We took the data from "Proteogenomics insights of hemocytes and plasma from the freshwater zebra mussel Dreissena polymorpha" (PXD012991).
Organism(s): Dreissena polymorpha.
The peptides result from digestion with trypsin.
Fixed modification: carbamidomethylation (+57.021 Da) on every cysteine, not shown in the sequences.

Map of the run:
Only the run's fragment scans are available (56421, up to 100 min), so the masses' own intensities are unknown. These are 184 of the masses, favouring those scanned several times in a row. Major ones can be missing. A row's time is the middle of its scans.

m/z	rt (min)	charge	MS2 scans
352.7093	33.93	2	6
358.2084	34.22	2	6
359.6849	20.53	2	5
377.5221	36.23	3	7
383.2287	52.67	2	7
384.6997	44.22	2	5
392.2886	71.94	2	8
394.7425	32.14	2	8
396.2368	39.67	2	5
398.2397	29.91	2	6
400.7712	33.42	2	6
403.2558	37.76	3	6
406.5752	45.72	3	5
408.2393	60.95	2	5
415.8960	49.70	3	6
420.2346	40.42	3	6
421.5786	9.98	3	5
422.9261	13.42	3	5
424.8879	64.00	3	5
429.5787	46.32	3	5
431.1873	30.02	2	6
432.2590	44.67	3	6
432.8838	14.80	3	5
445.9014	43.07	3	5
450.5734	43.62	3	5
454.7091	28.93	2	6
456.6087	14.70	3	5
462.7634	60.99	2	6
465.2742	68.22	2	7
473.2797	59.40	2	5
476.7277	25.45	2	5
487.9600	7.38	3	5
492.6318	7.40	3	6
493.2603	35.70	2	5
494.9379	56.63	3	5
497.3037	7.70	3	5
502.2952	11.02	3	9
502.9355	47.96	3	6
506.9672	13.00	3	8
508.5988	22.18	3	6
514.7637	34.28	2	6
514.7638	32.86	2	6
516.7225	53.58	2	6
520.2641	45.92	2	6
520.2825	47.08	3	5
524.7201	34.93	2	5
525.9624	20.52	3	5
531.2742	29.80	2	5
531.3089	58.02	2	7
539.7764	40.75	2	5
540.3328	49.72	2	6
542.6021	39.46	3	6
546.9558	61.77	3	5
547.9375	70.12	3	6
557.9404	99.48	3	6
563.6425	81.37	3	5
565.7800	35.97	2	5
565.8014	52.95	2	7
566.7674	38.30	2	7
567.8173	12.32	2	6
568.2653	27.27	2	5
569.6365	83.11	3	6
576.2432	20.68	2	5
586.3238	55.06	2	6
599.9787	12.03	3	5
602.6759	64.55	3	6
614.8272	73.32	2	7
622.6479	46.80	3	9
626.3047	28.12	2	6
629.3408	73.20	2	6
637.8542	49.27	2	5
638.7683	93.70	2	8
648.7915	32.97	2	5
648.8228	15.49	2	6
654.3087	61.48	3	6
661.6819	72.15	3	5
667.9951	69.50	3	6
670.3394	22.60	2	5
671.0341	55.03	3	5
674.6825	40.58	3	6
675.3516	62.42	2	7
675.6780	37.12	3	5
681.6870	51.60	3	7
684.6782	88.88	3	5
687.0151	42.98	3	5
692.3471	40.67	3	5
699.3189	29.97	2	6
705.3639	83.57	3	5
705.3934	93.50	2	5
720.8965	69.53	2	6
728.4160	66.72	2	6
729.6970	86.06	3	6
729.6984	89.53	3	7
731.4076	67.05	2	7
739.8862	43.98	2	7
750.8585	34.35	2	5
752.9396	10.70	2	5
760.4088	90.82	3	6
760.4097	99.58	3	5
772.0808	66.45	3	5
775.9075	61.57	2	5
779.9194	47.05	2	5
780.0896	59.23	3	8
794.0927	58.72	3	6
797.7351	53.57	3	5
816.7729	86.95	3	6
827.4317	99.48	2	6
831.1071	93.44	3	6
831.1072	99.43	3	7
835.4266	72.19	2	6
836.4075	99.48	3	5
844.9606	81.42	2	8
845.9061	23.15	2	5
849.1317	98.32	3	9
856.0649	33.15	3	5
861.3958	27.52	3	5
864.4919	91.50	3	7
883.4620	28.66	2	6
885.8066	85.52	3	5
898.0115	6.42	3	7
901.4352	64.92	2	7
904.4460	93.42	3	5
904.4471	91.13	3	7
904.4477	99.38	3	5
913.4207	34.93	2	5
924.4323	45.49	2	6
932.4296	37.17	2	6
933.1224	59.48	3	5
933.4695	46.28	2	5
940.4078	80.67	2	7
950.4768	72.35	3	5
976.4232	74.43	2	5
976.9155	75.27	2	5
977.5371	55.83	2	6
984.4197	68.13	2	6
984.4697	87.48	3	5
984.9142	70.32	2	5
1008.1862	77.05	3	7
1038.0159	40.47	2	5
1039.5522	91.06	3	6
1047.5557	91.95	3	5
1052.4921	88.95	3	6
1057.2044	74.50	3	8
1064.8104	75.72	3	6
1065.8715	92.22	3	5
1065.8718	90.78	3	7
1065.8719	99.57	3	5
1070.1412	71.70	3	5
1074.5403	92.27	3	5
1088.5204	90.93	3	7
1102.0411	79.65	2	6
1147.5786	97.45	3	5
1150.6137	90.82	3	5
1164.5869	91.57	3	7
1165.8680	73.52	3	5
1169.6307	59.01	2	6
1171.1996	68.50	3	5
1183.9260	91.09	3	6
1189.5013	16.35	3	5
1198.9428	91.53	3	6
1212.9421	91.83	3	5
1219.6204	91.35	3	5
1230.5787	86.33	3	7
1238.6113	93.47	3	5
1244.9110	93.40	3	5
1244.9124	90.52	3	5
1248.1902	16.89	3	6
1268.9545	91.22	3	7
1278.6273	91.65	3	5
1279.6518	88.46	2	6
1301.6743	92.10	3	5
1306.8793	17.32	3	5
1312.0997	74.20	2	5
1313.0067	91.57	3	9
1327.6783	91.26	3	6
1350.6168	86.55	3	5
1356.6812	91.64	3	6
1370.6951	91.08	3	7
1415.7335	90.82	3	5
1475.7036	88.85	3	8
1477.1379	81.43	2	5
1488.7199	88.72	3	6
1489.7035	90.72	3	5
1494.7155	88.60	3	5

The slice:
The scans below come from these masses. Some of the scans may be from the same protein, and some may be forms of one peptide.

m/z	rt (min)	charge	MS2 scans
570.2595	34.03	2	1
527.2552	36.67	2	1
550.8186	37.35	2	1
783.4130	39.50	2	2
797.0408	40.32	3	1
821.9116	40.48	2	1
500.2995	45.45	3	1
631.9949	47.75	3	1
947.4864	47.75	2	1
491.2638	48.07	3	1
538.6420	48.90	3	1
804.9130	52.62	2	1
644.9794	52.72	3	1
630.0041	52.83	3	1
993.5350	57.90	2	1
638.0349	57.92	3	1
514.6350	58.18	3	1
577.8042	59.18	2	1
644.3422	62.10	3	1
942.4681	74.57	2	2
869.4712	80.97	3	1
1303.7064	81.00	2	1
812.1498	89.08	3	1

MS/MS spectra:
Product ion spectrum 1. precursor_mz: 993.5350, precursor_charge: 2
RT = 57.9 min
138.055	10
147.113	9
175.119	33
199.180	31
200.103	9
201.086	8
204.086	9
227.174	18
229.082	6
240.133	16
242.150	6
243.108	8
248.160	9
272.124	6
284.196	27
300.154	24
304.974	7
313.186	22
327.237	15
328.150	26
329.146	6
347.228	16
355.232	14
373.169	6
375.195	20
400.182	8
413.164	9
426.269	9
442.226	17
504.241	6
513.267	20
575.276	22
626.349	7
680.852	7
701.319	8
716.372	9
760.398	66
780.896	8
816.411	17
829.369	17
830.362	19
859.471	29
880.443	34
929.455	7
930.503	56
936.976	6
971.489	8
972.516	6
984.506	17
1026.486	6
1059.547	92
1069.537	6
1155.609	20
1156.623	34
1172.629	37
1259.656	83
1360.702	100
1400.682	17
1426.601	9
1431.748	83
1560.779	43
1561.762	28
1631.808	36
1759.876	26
Peptide: LIGAAEATSIEAVGKAEAER (probable, 90%)
What each peak is:
175.119: y_1
199.180: a_2
200.103: internal GAA
201.086: internal AE
227.174: b_2
242.150: internal IGA
272.124: internal AAE
284.196: b_3
300.154: internal EAV
313.186: internal IGAA
327.237: a_4
329.146: internal GAAE
355.232: b_4
373.169: internal AEAT
375.195: y_3
426.269: b_5
504.241: y_4
575.276: y_5
626.349: b_7
680.852: y_13++
716.372: y_14++
760.398: y_7
780.896: y_15++
816.411: y_16++
859.471: y_8
880.443: y_18++
930.503: y_9
936.976: y_19++
984.506: precursor-H2O++
1059.547: y_10
1155.609: y_11-NH3
1172.629: y_11
1259.656: y_12
1360.702: y_13
1431.748: y_14
1560.779: y_15
1631.808: y_16
1759.876: y_18

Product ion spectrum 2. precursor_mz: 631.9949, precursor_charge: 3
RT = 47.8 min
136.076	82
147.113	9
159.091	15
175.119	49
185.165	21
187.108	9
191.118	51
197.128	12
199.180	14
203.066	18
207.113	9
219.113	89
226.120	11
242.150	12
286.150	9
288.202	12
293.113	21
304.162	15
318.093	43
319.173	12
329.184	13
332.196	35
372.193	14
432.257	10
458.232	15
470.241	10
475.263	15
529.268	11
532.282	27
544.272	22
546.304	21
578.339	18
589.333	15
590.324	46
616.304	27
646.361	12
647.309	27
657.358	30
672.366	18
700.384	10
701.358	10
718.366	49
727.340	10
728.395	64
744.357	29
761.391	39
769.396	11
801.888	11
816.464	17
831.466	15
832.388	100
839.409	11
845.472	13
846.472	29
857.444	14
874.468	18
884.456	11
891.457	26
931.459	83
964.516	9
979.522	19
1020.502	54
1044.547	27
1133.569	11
Peptide: KAESQLAYELQSAK[+43.0058]ER (probable, 90%)
What each peak is:
136.076: immonium Y
175.119: y_1
286.150: y_2-H2O
304.162: y_2
329.184: b_3
372.193: y_6-H2O++
458.232: y_3-NH3
475.263: y_3
544.272: b_5
546.304: y_4
616.304: y_5-NH3
657.358: b_6
701.358: b_13-H2O++
728.395: b_7
744.357: y_6-NH3
761.391: y_6
839.409: y_14-NH3++
857.444: y_7-NH3
874.468: y_7
891.457: b_8
1020.502: b_9

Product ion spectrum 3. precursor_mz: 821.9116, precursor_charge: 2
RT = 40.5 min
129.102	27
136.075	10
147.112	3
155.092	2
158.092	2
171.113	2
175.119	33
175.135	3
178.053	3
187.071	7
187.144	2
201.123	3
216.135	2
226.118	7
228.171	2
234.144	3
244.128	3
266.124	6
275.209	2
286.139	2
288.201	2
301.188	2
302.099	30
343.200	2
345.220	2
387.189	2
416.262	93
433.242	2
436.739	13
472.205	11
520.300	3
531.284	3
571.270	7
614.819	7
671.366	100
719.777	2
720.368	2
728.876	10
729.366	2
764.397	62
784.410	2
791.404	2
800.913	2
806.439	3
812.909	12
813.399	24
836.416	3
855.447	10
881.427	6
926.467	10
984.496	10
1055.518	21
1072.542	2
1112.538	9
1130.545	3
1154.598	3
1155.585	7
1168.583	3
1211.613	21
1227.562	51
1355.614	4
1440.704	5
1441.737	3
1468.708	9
Peptide: DADIGVAEANRDAGIR (confident, 99%)
What each peak is:
158.092: y_1-NH3
171.113: internal IG
175.119: y_1
187.071: b_2
286.139: internal DIG
288.201: y_2
302.099: b_3
345.220: y_3
416.262: y_4
436.739: y_8++
472.205: b_5
531.284: y_5
571.270: b_6
614.819: y_12++
671.366: y_13++
720.368: y_14-NH3++
728.876: y_14++
764.397: y_15++
784.410: y_7-NH3
812.909: precursor-H2O++
813.399: precursor-NH3++
855.447: y_8-NH3
984.496: y_9-NH3
1055.518: y_10-NH3
1072.542: y_10
1112.538: b_11
1154.598: y_11-NH3
1211.613: y_12-NH3
1227.562: b_12
1355.614: b_14
1440.704: a_15
1468.708: b_15

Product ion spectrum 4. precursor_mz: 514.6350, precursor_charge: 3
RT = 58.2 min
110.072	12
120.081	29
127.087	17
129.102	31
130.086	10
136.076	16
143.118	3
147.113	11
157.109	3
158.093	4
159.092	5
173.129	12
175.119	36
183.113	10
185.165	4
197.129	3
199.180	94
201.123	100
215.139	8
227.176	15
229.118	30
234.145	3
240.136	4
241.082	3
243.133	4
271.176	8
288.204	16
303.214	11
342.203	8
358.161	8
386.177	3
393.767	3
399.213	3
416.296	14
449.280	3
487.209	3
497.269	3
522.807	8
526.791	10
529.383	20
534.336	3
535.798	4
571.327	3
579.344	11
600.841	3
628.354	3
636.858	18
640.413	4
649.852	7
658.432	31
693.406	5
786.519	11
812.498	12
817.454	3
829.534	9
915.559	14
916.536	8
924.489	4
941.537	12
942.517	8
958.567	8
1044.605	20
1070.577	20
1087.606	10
Peptide: none found

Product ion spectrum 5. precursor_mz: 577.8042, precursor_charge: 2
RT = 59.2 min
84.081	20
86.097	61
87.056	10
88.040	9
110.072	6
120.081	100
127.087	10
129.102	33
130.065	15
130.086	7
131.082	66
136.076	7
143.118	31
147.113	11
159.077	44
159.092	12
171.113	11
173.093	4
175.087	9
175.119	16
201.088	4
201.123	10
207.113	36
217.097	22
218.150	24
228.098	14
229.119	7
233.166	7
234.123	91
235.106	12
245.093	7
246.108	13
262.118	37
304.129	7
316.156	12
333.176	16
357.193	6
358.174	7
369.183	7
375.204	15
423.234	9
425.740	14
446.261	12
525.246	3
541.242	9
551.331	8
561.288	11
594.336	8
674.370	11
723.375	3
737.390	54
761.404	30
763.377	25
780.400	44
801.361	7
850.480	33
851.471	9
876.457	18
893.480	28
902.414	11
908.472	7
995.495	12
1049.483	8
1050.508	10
Peptide: NFLGEK[+43.0058]FTR (probable, 90%)
What each peak is:
86.097: immonium L/I
87.056: a_1
120.081: immonium F
175.119: y_1
234.123: a_2
245.093: b_2-NH3
262.118: b_2
357.193: b_3-H2O
358.174: b_3-NH3
375.204: b_3
423.234: y_3
594.336: y_4
723.375: y_5
763.377: y_6-NH3
780.400: y_6
876.457: y_7-NH3
893.480: y_7

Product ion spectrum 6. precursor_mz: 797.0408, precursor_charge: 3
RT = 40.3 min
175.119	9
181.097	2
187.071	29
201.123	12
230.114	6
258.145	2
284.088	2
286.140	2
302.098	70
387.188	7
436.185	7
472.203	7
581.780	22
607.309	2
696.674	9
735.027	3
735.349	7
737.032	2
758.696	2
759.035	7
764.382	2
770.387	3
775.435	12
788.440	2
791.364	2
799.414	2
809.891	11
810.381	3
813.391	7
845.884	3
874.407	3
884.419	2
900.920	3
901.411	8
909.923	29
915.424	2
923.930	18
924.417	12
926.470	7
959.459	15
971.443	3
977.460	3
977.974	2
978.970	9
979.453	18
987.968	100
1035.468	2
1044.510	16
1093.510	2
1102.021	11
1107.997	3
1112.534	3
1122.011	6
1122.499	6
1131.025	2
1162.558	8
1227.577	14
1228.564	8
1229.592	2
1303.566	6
Relative to scan 3, the neutral mass is about 746.29 Da heavier. Recurring here: that scan's b_2, b_3, b_5 and b_11. Shifted by that mass, divided by the ion's charge: that scan's y_4 to 1162.558 (y_10 here), y_8++ to 809.891 (y_14++ here), y_12++ to 987.968 (y_18++ here), y_13++ to 1044.510 (y_19++ here), y_14++ to 1102.021 (y_20++ here).
Peptide: DADIGVAEANRDAGIREAECEK (confident, 99%)
What each peak is:
187.071: b_2
258.145: y_2-H2O
284.088: b_3-H2O
286.140: internal DIG
302.098: b_3
436.185: y_3
472.203: b_5
581.780: y_10++
696.674: y_19+++
758.696: y_21+++
791.364: precursor-NH3+++
809.891: y_14++
874.407: y_15++
900.920: y_16-H2O++
901.411: y_16-NH3++
909.923: y_16++
959.459: y_17++
977.460: b_19++
978.970: y_18-H2O++
979.453: y_18-NH3++
987.968: y_18++
1044.510: y_19++
1093.510: y_20-NH3++
1102.021: y_20++
1112.534: b_11
1122.011: b_21++
1162.558: y_10

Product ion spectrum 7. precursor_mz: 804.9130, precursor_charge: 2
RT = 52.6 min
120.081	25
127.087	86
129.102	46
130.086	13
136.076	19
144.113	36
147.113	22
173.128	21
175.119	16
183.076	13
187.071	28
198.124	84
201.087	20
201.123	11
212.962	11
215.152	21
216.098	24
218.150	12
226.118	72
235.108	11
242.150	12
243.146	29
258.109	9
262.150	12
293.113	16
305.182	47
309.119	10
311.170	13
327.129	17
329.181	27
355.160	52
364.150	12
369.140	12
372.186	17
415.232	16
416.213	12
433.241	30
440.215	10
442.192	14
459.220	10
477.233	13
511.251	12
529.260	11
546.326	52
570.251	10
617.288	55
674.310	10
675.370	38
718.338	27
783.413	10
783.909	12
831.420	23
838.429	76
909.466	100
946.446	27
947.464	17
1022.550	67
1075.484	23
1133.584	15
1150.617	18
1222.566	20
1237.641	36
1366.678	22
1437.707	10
Peptide: K[+43.0058]AESQLAYELQSAK (probable, 85%)
What each peak is:
129.102: y_1-H2O
130.086: y_1-NH3
136.076: immonium Y
144.113: a_1
147.113: y_1
183.076: internal AE-H2O
201.087: internal AE
201.123: y_2-NH3
215.152: a_2
216.098: internal SQ
218.150: y_2
226.118: b_2-NH3
235.108: internal AY
242.150: internal QL
243.146: b_2
293.113: internal YE
305.182: y_3
311.170: internal SQL-H2O
329.181: internal SQL
355.160: b_3-NH3
364.150: internal AYE
372.186: b_3
415.232: y_4-H2O
416.213: y_4-NH3
433.241: y_4
442.192: b_4-NH3
459.220: b_4
477.233: internal LAYE
546.326: y_5
570.251: b_5-NH3
675.370: y_6
838.429: y_7
909.466: y_8
1022.550: y_9
1133.584: y_10-NH3
1150.617: y_10
1237.641: y_11
1366.678: y_12
1437.707: y_13

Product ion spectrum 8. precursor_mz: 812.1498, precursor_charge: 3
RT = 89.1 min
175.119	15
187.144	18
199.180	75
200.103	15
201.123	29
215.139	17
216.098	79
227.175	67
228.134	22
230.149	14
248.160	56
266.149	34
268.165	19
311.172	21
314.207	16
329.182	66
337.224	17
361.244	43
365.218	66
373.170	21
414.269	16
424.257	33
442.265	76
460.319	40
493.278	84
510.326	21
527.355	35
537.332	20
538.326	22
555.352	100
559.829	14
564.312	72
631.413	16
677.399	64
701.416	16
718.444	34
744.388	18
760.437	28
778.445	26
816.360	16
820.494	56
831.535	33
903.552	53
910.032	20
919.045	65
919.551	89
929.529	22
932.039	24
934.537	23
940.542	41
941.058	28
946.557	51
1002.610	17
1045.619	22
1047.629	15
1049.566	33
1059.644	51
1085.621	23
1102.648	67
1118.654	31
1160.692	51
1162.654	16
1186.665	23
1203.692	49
Peptide: LLSQLPPAVQALTGVDLSK[+43.0058]VLTK (probable, 90%)
What each peak is:
187.144: internal LT-CO
199.180: a_2
200.103: internal QA
201.123: internal LS
215.139: internal LT
216.098: internal SQ
227.175: b_2
228.134: internal VQ
230.149: y_2-H2O
248.160: y_2
266.149: internal PPA
268.165: internal PAV
311.172: internal LSQ-H2O
314.207: b_3
329.182: internal LSQ
361.244: y_3
365.218: internal PPAV
373.170: internal TGVD
414.269: a_4
424.257: b_4-H2O
442.265: b_4
493.278: internal PPAVQ
527.355: a_5
538.326: b_5-NH3
555.352: b_5
564.312: internal PPAVQA
631.413: y_5
701.416: y_6-NH3
718.444: y_6
820.494: b_8
831.535: y_7
919.551: b_9
929.529: y_8-NH3
932.039: y_18-NH3++
940.542: y_18++
946.557: y_8
1045.619: y_9
1047.629: b_10
1085.621: y_10-NH3
1102.648: y_10
1118.654: b_11
1186.665: y_11-NH3
1203.692: y_11

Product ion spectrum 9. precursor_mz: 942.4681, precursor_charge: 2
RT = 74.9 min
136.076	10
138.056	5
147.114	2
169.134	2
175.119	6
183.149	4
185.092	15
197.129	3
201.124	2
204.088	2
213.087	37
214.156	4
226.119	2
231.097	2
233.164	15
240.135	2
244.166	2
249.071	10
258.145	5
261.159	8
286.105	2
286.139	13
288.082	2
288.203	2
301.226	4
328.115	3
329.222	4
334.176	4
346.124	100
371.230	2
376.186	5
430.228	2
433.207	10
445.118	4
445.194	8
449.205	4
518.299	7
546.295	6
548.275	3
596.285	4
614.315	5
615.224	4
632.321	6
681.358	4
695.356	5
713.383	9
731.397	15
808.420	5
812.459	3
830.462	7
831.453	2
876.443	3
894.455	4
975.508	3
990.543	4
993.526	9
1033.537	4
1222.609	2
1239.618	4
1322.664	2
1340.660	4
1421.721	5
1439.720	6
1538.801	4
Peptide: FLDGIYVSDKTTVVPDD (confident, 99%)
What each peak is:
136.076: immonium Y
169.134: internal VP-CO
185.092: internal PD-CO
197.129: internal VP
201.124: internal TV
213.087: internal PD
233.164: a_2
249.071: y_2
261.159: b_2
286.139: internal LDG
328.115: y_3-H2O
334.176: internal GIY
346.124: y_3
376.186: b_3
430.228: internal VSDK
433.207: b_4
445.194: y_4
449.205: internal DGIY
518.299: a_5
546.295: b_5
808.420: b_7
1222.609: b_11-NH3
1239.618: b_11
1322.664: b_12-H2O
1340.660: b_12
1421.721: b_13-H2O
1439.720: b_13
1538.801: b_14

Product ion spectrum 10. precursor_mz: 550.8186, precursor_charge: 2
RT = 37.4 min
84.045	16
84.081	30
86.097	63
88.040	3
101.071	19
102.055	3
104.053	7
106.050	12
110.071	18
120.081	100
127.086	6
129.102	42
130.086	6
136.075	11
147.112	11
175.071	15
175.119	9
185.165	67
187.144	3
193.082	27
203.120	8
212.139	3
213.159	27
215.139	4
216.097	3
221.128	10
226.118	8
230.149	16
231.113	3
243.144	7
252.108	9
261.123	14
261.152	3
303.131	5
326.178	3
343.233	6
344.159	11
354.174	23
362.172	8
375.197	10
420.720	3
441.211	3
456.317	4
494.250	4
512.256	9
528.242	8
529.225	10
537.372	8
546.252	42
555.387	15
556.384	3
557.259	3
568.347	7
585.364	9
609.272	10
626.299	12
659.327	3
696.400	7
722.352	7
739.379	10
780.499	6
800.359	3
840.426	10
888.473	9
Peptide: VLTKIPGAQSS (confident, 99%)
What each peak is:
84.045: immonium Q-NH3
84.081: immonium K-NH3
86.097: immonium L/I
88.040: y_1-H2O
101.071: immonium Q
106.050: y_1
175.071: y_2-H2O
185.165: a_2
193.082: y_2
213.159: b_2
226.118: internal PGA
303.131: y_3-H2O
343.233: internal LTK
344.159: internal GAQS
354.174: internal PGAQ
441.211: internal PGAQS
456.317: internal LTKI
528.242: y_6-H2O
529.225: y_6-NH3
537.372: b_5-H2O
546.252: y_6
555.387: b_5
659.327: y_7
780.499: b_8
888.473: y_9

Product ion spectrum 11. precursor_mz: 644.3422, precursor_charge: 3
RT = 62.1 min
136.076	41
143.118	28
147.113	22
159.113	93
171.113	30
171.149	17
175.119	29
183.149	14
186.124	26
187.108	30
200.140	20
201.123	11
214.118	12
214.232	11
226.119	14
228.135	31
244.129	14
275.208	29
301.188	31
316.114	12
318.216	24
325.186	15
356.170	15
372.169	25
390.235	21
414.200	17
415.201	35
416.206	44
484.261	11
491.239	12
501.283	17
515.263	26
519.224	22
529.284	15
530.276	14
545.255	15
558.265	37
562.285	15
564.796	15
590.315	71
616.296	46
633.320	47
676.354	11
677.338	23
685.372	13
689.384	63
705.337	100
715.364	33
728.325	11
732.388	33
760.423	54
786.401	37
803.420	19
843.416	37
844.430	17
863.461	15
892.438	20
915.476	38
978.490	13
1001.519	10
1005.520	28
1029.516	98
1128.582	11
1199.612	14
Peptide: SVYAHFPINVAVAEDK[+43.0058]K (likely, 80%); or SVYAHFPINVAVAEDKK[+43.0058] (unlikely, 10%)
Localization is not certain.
What each peak is (best match):
136.076: immonium Y
143.118: internal VA-CO
147.113: y_1
159.113: a_2
171.113: internal VA
186.124: internal NV-CO
187.108: b_2
200.140: internal IN-CO
214.118: internal NV
228.135: internal IN
301.188: y_2-NH3
316.114: internal AED
318.216: y_2
325.186: internal PIN
356.170: internal AHF
372.169: internal YAH
515.263: b_9++
530.276: a_5
545.255: y_4-NH3
558.265: b_5
562.285: y_4
564.796: b_10++
616.296: y_5-NH3
633.320: y_5
676.354: b_13-H2O++
677.338: a_6
685.372: b_13++
705.337: b_6
715.364: y_6-NH3
732.388: y_6
786.401: y_7-NH3
803.420: y_7
915.476: b_8
1001.519: a_9
1029.516: b_9
1128.582: b_10
1199.612: b_11

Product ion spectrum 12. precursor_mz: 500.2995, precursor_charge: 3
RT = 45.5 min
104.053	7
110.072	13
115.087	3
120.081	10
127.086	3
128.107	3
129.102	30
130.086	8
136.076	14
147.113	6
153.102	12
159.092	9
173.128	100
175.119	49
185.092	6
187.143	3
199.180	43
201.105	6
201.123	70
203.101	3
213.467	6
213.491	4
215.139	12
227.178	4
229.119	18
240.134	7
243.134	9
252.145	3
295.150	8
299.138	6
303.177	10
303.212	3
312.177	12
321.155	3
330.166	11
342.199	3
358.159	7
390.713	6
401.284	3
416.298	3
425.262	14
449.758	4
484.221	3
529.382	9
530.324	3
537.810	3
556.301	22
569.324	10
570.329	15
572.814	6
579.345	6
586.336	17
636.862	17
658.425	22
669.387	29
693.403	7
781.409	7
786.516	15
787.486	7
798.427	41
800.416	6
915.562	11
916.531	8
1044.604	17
Peptide: LIDIEEKEILRK (confident, 99%)
What each peak is:
129.102: y_1-H2O
130.086: y_1-NH3
147.113: y_1
199.180: a_2
227.178: b_2
303.212: y_2
342.199: b_3
358.159: internal DIE
416.298: y_3
529.382: y_4
579.345: y_9++
636.862: y_10++
658.425: y_5
693.403: y_11++
786.516: y_6
915.562: y_7
1044.604: y_8

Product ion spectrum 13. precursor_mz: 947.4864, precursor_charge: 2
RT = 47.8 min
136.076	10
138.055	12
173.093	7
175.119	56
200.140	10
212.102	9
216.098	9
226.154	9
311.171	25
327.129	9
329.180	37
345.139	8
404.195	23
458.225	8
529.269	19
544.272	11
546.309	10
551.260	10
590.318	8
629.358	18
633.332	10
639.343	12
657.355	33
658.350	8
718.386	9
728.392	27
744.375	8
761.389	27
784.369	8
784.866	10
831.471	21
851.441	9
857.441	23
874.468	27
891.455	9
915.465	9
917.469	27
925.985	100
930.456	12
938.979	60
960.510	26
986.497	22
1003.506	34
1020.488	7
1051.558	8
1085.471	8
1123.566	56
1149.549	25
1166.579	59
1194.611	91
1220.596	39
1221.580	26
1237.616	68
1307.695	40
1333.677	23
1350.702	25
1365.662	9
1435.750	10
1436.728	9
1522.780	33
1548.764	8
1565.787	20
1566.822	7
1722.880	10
The same neutral mass as scan 2, at another charge and at about the same time. Recurring here: scan 2's b_5, b_6, b_7, b_8, b_9, y_1, y_6 and y_7.
Peptide: KAESQLAYELQSAK[+43.0058]ER (likely, 80%)
What each peak is:
136.076: immonium Y
175.119: y_1
200.140: b_2
216.098: internal SQ
311.171: b_3-H2O
327.129: internal ESQ-H2O
329.180: b_3
345.139: internal ESQ
458.225: internal ESQL
529.269: y_4-NH3
544.272: b_5
629.358: a_6
633.332: y_5
639.343: b_6-H2O
657.355: b_6
728.392: b_7
761.389: y_6
857.441: y_7-NH3
874.468: y_7
891.455: b_8
938.979: precursor-NH3++
986.497: y_8-NH3
1003.506: y_8
1020.488: b_9
1149.549: y_9-NH3
1166.579: y_9
1220.596: y_10-NH3
1237.616: y_10
1333.677: y_11-NH3
1350.702: y_11
1548.764: y_13-NH3
1565.787: y_13

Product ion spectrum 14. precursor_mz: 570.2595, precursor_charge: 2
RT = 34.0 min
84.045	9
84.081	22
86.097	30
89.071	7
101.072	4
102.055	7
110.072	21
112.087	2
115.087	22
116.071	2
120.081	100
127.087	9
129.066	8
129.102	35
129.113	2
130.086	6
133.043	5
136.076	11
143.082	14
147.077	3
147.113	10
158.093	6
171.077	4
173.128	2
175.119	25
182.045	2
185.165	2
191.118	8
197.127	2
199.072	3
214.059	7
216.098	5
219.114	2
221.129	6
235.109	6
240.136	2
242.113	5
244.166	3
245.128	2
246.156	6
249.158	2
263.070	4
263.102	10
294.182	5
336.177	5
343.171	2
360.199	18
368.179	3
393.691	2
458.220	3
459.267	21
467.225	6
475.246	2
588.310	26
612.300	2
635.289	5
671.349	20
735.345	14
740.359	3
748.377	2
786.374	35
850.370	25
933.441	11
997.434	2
Peptide: AAFDM[+15.9949]EVNAR (confident, 99%)
What each peak is:
84.045: immonium E-H2O
102.055: immonium E
112.087: immonium R-NH3
115.087: a_2
120.081: immonium F
129.113: immonium R
143.082: b_2
158.093: y_1-NH3
175.119: y_1
191.118: internal AF-CO
219.114: internal AF
235.109: internal FD-CO
246.156: y_2
263.070: internal DM[+15.9949]
263.102: internal FD
336.177: y_6-CH4SO++
343.171: y_3-NH3
360.199: y_3
368.179: y_6++
459.267: y_4
588.310: y_5
671.349: y_6-CH4SO
735.345: y_6
786.374: y_7-CH4SO
850.370: y_7
933.441: y_8-CH4SO
997.434: y_8

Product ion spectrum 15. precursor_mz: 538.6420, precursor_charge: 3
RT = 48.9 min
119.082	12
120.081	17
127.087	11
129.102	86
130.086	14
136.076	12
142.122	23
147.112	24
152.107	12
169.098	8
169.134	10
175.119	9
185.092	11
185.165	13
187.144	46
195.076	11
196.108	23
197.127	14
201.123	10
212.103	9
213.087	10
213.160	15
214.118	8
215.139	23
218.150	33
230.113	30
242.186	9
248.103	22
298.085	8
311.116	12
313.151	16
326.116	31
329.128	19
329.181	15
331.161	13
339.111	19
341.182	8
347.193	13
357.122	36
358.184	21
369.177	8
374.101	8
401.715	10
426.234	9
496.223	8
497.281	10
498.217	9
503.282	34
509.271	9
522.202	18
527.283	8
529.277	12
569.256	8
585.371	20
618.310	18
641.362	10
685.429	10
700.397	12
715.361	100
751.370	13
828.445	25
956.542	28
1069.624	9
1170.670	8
Peptide: LTTQTIKIPDGVEAK (confident, 99%)
What each peak is:
129.102: y_1-H2O
130.086: y_1-NH3
147.112: y_1
185.092: internal PD-CO
187.144: a_2
197.127: b_2-H2O
201.123: y_2-NH3
212.103: internal TQ-H2O
213.087: internal PD
215.139: b_2
218.150: y_2
230.113: internal TQ
242.186: internal IK
313.151: internal TTQ-H2O
329.181: y_3-H2O
331.161: internal TTQ
347.193: y_3
358.184: y_7++
369.177: internal PDGV
426.234: b_4-H2O
498.217: internal PDGVE
503.282: y_5
527.283: b_5-H2O
569.256: internal PDGVEA
618.310: y_6
700.397: y_13++
715.361: y_7
828.445: y_8
956.542: y_9
1069.624: y_10
1170.670: y_11

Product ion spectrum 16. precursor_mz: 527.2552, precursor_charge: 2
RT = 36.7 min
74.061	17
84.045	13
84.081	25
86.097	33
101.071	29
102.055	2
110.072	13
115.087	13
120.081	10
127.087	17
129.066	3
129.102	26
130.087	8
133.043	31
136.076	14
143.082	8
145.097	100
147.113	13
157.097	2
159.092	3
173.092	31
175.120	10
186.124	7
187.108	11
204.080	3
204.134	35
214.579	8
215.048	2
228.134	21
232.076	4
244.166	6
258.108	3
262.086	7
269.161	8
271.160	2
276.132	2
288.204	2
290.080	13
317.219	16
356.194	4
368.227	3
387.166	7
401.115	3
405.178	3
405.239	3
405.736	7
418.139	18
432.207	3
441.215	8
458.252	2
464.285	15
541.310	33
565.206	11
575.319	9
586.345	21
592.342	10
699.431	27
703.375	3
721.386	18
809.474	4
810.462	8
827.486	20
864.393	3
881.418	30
Peptide: TACEQFLGK (confident, 99%)
What each peak is:
74.061: a_1
84.045: immonium E-H2O
84.081: immonium K-NH3
86.097: immonium L/I
101.071: immonium Q
102.055: immonium E
120.081: immonium F
129.102: y_1-H2O
130.087: y_1-NH3
133.043: immonium C(cam)
145.097: a_2
147.113: y_1
173.092: b_2
186.124: y_2-H2O
187.108: y_2-NH3
204.080: internal AC-CO
204.134: y_2
232.076: internal AC
258.108: internal EQ
262.086: internal CE-CO
276.132: internal QF
290.080: internal CE
317.219: y_3
387.166: internal EQF-H2O
405.178: internal EQF
418.139: internal CEQ
432.207: y_7-H2O++
441.215: y_7++
464.285: y_4
565.206: internal CEQF
575.319: y_5-NH3
592.342: y_5
703.375: y_6-H2O
721.386: y_6
864.393: y_7-NH3
881.418: y_7

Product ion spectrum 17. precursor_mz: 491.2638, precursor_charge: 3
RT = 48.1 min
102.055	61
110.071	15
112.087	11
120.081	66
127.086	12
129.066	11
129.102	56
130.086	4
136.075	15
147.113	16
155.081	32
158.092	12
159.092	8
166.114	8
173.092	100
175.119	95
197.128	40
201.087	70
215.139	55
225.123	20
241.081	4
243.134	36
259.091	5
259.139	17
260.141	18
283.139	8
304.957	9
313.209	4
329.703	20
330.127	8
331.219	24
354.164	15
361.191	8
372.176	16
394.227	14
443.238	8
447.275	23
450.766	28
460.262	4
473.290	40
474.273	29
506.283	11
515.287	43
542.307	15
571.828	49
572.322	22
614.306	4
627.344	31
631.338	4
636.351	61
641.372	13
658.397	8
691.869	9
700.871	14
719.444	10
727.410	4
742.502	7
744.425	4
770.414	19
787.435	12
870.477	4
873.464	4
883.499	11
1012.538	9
Peptide: AEEIEIEVVERR (confident, 99%)
What each peak is:
102.055: immonium E
112.087: immonium R-NH3
158.092: y_1-NH3
166.114: y_2++
173.092: a_2
175.119: y_1
201.087: b_2
215.139: internal EI-CO
225.123: internal EI-H2O
241.081: internal EE-H2O
243.134: internal EI
259.091: internal EE
313.209: y_2-H2O
329.703: y_5++
330.127: b_3
331.219: y_2
354.164: internal EEI-H2O
372.176: internal EEI
394.227: y_6++
443.238: y_3-NH3
450.766: y_7++
460.262: y_3
506.283: y_8-H2O++
515.287: y_8++
542.307: y_4-NH3
571.828: y_9++
627.344: y_10-H2O++
636.351: y_10++
641.372: y_5-NH3
658.397: y_5
691.869: y_11-H2O++
700.871: y_11++
770.414: y_6-NH3
787.435: y_6
883.499: y_7-NH3

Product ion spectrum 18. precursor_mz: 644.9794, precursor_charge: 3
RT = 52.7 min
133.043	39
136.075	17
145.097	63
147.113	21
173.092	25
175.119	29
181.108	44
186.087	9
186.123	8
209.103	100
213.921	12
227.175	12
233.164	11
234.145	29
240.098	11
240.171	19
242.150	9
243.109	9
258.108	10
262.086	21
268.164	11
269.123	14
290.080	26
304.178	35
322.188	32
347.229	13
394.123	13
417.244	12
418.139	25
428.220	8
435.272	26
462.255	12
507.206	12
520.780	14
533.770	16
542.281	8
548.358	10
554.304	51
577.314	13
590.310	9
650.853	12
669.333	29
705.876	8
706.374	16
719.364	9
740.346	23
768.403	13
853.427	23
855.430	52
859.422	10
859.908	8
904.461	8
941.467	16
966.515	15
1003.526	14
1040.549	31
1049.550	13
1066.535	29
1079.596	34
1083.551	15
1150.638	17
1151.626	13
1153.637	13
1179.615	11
Peptide: unassigned

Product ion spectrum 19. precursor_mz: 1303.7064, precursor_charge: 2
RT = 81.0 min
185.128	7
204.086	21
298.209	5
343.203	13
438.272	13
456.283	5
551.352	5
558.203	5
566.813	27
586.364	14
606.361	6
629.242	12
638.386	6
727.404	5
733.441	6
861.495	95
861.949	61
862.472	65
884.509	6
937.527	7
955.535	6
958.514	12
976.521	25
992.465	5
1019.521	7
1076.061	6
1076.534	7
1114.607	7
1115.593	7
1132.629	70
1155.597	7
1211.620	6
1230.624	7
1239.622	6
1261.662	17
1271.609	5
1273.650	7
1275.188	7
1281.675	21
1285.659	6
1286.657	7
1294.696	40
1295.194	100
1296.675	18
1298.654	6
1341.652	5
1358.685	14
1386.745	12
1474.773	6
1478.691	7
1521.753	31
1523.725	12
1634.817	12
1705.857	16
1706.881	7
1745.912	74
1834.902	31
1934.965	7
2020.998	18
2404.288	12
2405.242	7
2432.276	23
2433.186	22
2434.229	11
Peptide: AILGTLSVEAIYQDRDQFAQLVR (confident, 99%)
What each peak is:
185.128: b_2
298.209: b_3
438.272: b_5-H2O
456.283: b_5
551.352: b_6-H2O
586.364: y_5
638.386: b_7-H2O
733.441: y_6
861.495: y_7
861.949: y_14++
884.509: b_9
937.527: b_10-H2O
955.535: b_10
958.514: y_8-H2O
976.521: y_8
1019.521: y_17++
1076.061: y_18++
1114.607: y_9-H2O
1115.593: y_9-NH3
1132.629: y_9
1211.620: y_21++
1230.624: y_10-NH3
1294.696: precursor-H2O++
1295.194: precursor-NH3++
1358.685: y_11-NH3
1474.773: b_14
1521.753: y_12-NH3
1634.817: y_13-NH3
1705.857: y_14-NH3
1745.912: b_16
1834.902: y_15-NH3
2020.998: b_18
2404.288: y_21-H2O
2405.242: y_21-NH3
2432.276: b_22

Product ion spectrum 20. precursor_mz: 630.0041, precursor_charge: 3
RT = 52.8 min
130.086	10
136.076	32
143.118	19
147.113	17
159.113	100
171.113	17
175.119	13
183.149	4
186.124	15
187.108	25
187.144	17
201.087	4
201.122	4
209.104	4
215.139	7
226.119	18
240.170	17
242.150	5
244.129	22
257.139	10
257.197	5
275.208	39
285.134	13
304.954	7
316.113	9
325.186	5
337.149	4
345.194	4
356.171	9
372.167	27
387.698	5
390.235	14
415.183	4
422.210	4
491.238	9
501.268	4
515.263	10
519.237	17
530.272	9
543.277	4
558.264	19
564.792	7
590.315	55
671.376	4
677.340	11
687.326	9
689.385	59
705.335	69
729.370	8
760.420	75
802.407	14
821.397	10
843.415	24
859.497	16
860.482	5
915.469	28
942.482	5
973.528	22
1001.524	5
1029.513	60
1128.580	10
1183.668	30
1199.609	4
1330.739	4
Peptide: SVYAHFPINVAVAEDKK (confident, 99%)
What each peak is:
130.086: y_1-NH3
136.076: immonium Y
143.118: internal VA-CO
147.113: y_1
159.113: a_2
171.113: internal VA
187.108: b_2
201.087: internal AE
209.104: internal AH
242.150: internal AVA
244.129: internal DK
257.139: internal HF-CO
257.197: y_2-H2O
275.208: y_2
285.134: internal HF
316.113: internal AED
325.186: internal PIN
345.194: y_6++
356.171: internal AHF
372.167: internal YAH
390.235: y_3
415.183: internal VAED
501.268: y_4-H2O
515.263: b_9++
519.237: internal YAHF
530.272: a_5
558.264: b_5
564.792: b_10++
590.315: y_5
671.376: y_6-H2O
677.340: a_6
687.326: b_6-H2O
689.385: y_6
705.335: b_6
760.420: y_7
859.497: y_8
915.469: b_8
973.528: y_9
1001.524: a_9
1029.513: b_9
1128.580: b_10
1183.668: y_11
1199.609: b_11
1330.739: y_12

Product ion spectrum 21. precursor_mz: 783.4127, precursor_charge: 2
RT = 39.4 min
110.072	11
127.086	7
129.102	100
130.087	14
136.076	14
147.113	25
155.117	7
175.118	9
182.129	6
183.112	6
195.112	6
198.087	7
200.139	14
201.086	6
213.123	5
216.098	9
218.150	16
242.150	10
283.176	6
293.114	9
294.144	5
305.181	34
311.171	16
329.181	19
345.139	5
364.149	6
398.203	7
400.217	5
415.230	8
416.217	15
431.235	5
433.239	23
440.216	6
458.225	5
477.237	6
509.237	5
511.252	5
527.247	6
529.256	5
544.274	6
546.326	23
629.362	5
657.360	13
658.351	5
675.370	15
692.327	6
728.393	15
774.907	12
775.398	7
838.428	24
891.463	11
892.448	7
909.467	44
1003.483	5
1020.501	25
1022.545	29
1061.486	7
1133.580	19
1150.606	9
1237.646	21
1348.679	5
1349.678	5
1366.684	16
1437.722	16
Against scan 7, this peptide measures about 43.00 Da lighter. Recurring here: scan 7's y_6, y_7, y_8, y_9, y_10, y_11, y_12 and y_13. Shifted by that mass: scan 7's b_2 to 200.139, b_3 to 329.181, b_4 to 416.217.
Peptide: KAESQLAYELQSAK (confident, 99%)
What each peak is:
129.102: y_1-H2O
130.087: y_1-NH3
136.076: immonium Y
147.113: y_1
182.129: b_2-H2O
183.112: b_2-NH3
198.087: internal SQ-H2O
200.139: b_2
201.086: internal AE
216.098: internal SQ
218.150: y_2
242.150: internal QL
293.114: internal YE
305.181: y_3
311.171: b_3-H2O
329.181: b_3
345.139: internal ESQ
364.149: internal AYE
398.203: b_4-H2O
400.217: internal SQLA
415.230: y_4-H2O
416.217: b_4
433.239: y_4
458.225: internal ESQL
477.237: internal LAYE
527.247: b_5-NH3
544.274: b_5
546.326: y_5
629.362: a_6
657.360: b_6
658.351: y_6-NH3
675.370: y_6
728.393: b_7
774.907: precursor-NH3++
838.428: y_7
891.463: b_8
892.448: y_8-NH3
909.467: y_8
1003.483: b_9-NH3
1020.501: b_9
1022.545: y_9
1133.580: b_10
1150.606: y_10
1237.646: y_11
1348.679: b_12
1349.678: y_12-NH3
1366.684: y_12
1437.722: y_13

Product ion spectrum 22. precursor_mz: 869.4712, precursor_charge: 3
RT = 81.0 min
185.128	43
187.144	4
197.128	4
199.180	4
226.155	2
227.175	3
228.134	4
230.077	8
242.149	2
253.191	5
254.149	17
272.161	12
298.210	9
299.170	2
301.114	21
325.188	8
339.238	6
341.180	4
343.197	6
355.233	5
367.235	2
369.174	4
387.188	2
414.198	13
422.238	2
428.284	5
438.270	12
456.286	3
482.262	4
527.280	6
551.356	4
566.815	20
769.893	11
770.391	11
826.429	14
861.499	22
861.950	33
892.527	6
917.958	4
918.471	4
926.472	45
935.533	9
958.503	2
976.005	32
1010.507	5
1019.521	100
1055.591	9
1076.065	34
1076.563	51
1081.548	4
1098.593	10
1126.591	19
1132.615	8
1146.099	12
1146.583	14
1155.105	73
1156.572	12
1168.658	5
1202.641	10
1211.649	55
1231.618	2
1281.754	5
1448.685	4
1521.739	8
Same neutral mass as scan 19, in a different charge state and at about the same time. The peaks in common include scan 19's b_2, b_3, b_5, y_7, y_9, y_14++, y_17++ and y_18++.
Peptide: AILGTLSVEAIYQDRDQFAQLVR (confident, 99%)
What each peak is:
185.128: b_2
199.180: internal IL-CO
227.175: internal IL
242.149: internal QL
254.149: internal LGT-H2O
272.161: internal LGT
298.210: b_3
355.233: b_4
387.188: internal SVEA
428.284: a_5
438.270: b_5-H2O
456.286: b_5
551.356: b_6-H2O
566.815: y_9++
769.893: y_12++
770.391: y_12++ 13C
826.429: y_13++
861.499: y_7
861.950: y_14++
917.958: y_15-NH3++
926.472: y_15++
958.503: y_8-H2O
976.005: y_16++
1010.507: y_17-H2O++
1019.521: y_17++
1076.065: y_18++
1076.563: y_18++ 13C
1126.591: y_19++
1132.615: y_9
1146.099: y_20-H2O++
1146.583: y_20-NH3++
1155.105: y_20++
1202.641: y_21-H2O++
1211.649: y_21++
1521.739: y_12-NH3

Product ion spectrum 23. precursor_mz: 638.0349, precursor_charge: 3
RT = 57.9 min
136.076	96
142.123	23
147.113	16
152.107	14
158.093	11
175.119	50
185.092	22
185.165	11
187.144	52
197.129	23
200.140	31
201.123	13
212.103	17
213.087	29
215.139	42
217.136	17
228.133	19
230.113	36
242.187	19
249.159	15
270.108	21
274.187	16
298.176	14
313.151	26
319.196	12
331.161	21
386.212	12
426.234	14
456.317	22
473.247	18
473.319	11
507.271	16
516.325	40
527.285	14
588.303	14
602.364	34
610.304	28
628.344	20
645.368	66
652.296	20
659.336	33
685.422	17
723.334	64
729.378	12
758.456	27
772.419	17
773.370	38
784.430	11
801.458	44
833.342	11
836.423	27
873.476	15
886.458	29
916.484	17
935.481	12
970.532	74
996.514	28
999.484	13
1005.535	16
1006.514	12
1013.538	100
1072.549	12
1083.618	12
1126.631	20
Compared with scan 15, the neutral mass is about 298.18 Da heavier. The peaks in common include scan 15's b_2. Shifted by that mass: scan 15's y_2 to 516.325 (y_4 here), y_3 to 645.368 (y_5 here), y_5 to 801.458 (y_7 here), y_6 to 916.484 (y_8 here), y_7 to 1013.538 (y_9 here).
Peptide: LTTQTIKIPDGVEAK[+43.0058]VR (probable, 90%)
What each peak is:
158.093: y_1-NH3
175.119: y_1
187.144: a_2
197.129: b_2-H2O
215.139: b_2
270.108: internal PDG
274.187: y_2
298.176: b_3-H2O
313.151: internal TTQ-H2O
331.161: internal TTQ
426.234: b_4-H2O
456.317: internal TIKI
507.271: y_9++
516.325: y_4
527.285: b_5-H2O
628.344: y_5-NH3
645.368: y_5
784.430: y_7-NH3
801.458: y_7
916.484: y_8
996.514: y_9-NH3
1013.538: y_9
1126.631: y_10

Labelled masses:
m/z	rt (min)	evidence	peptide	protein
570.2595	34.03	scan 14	AAFDM[+15.9949]EVNAR	Band 7 domain-containing protein (A0A9D4RZP2)
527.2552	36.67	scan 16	TACEQFLGK	Band 7 domain-containing protein (A0A9D4RZP2)
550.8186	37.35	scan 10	VLTKIPGAQSS	Band 7 domain-containing protein (A0A9D4RZP2)
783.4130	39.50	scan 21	KAESQLAYELQSAK	Band 7 domain-containing protein (A0A9D4RZP2)
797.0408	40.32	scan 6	DADIGVAEANRDAGIREAECEK	Band 7 domain-containing protein (A0A9D4RZP2)
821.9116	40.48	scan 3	DADIGVAEANRDAGIR	Band 7 domain-containing protein (A0A9D4RZP2)
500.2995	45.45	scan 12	LIDIEEKEILRK	Band 7 domain-containing protein (A0A9D4RZP2)
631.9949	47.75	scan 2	KAESQLAYELQSAK[+43.0058]ER	Band 7 domain-containing protein (A0A9D4RZP2)
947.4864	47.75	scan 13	KAESQLAYELQSAK[+43.0058]ER (uncertain)	Band 7 domain-containing protein (A0A9D4RZP2), if the peptide is right
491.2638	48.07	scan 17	AEEIEIEVVERR	Band 7 domain-containing protein (A0A9D4RZP2)
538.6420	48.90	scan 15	LTTQTIKIPDGVEAK	Large ribosomal subunit protein uL6 (A0A9D4LCF1)
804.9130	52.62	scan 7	K[+43.0058]AESQLAYELQSAK	Band 7 domain-containing protein (A0A9D4RZP2)
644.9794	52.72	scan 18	unlabelled	-
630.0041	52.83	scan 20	SVYAHFPINVAVAEDKK	Large ribosomal subunit protein uL6 (A0A9D4LCF1)
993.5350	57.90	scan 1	LIGAAEATSIEAVGKAEAER	Band 7 domain-containing protein (A0A9D4RZP2)
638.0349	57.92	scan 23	LTTQTIKIPDGVEAK[+43.0058]VR	Large ribosomal subunit protein uL6 (A0A9D4LCF1)
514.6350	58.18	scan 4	unlabelled	-
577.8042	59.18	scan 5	NFLGEK[+43.0058]FTR	Large ribosomal subunit protein uL6 (A0A9D4LCF1)
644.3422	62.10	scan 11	SVYAHFPINVAVAEDK[+43.0058]K (site uncertain)	Large ribosomal subunit protein uL6 (A0A9D4LCF1)
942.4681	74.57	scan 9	FLDGIYVSDKTTVVPDD	Large ribosomal subunit protein uL6 (A0A9D4LCF1)
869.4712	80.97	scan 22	AILGTLSVEAIYQDRDQFAQLVR	Band 7 domain-containing protein (A0A9D4RZP2)
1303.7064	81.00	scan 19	AILGTLSVEAIYQDRDQFAQLVR	Band 7 domain-containing protein (A0A9D4RZP2)
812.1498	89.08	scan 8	LLSQLPPAVQALTGVDLSK[+43.0058]VLTK	Band 7 domain-containing protein (A0A9D4RZP2)

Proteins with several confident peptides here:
- Scans 1, 2, 3, 6, 7, 8, 10, 12, 14, 16, 17, 19, 21 and 22: 12 peptides of Band 7 domain-containing protein (DPMN_008457, A0A9D4RZP2). These scans cover residues 86-94, 113-135, 178-199, 224-249, 254-265, 267-278, 321-340 and 396-425 of its 425 residues. Scan 13 may belong here too.
- Scans 5, 9, 11, 15, 20 and 23: 5 peptides of Large ribosomal subunit protein uL6 (DPMN_097829, A0A9D4LCF1). These scans cover residues 5-21, 92-108, 114-122 and 173-189 of its 189 residues.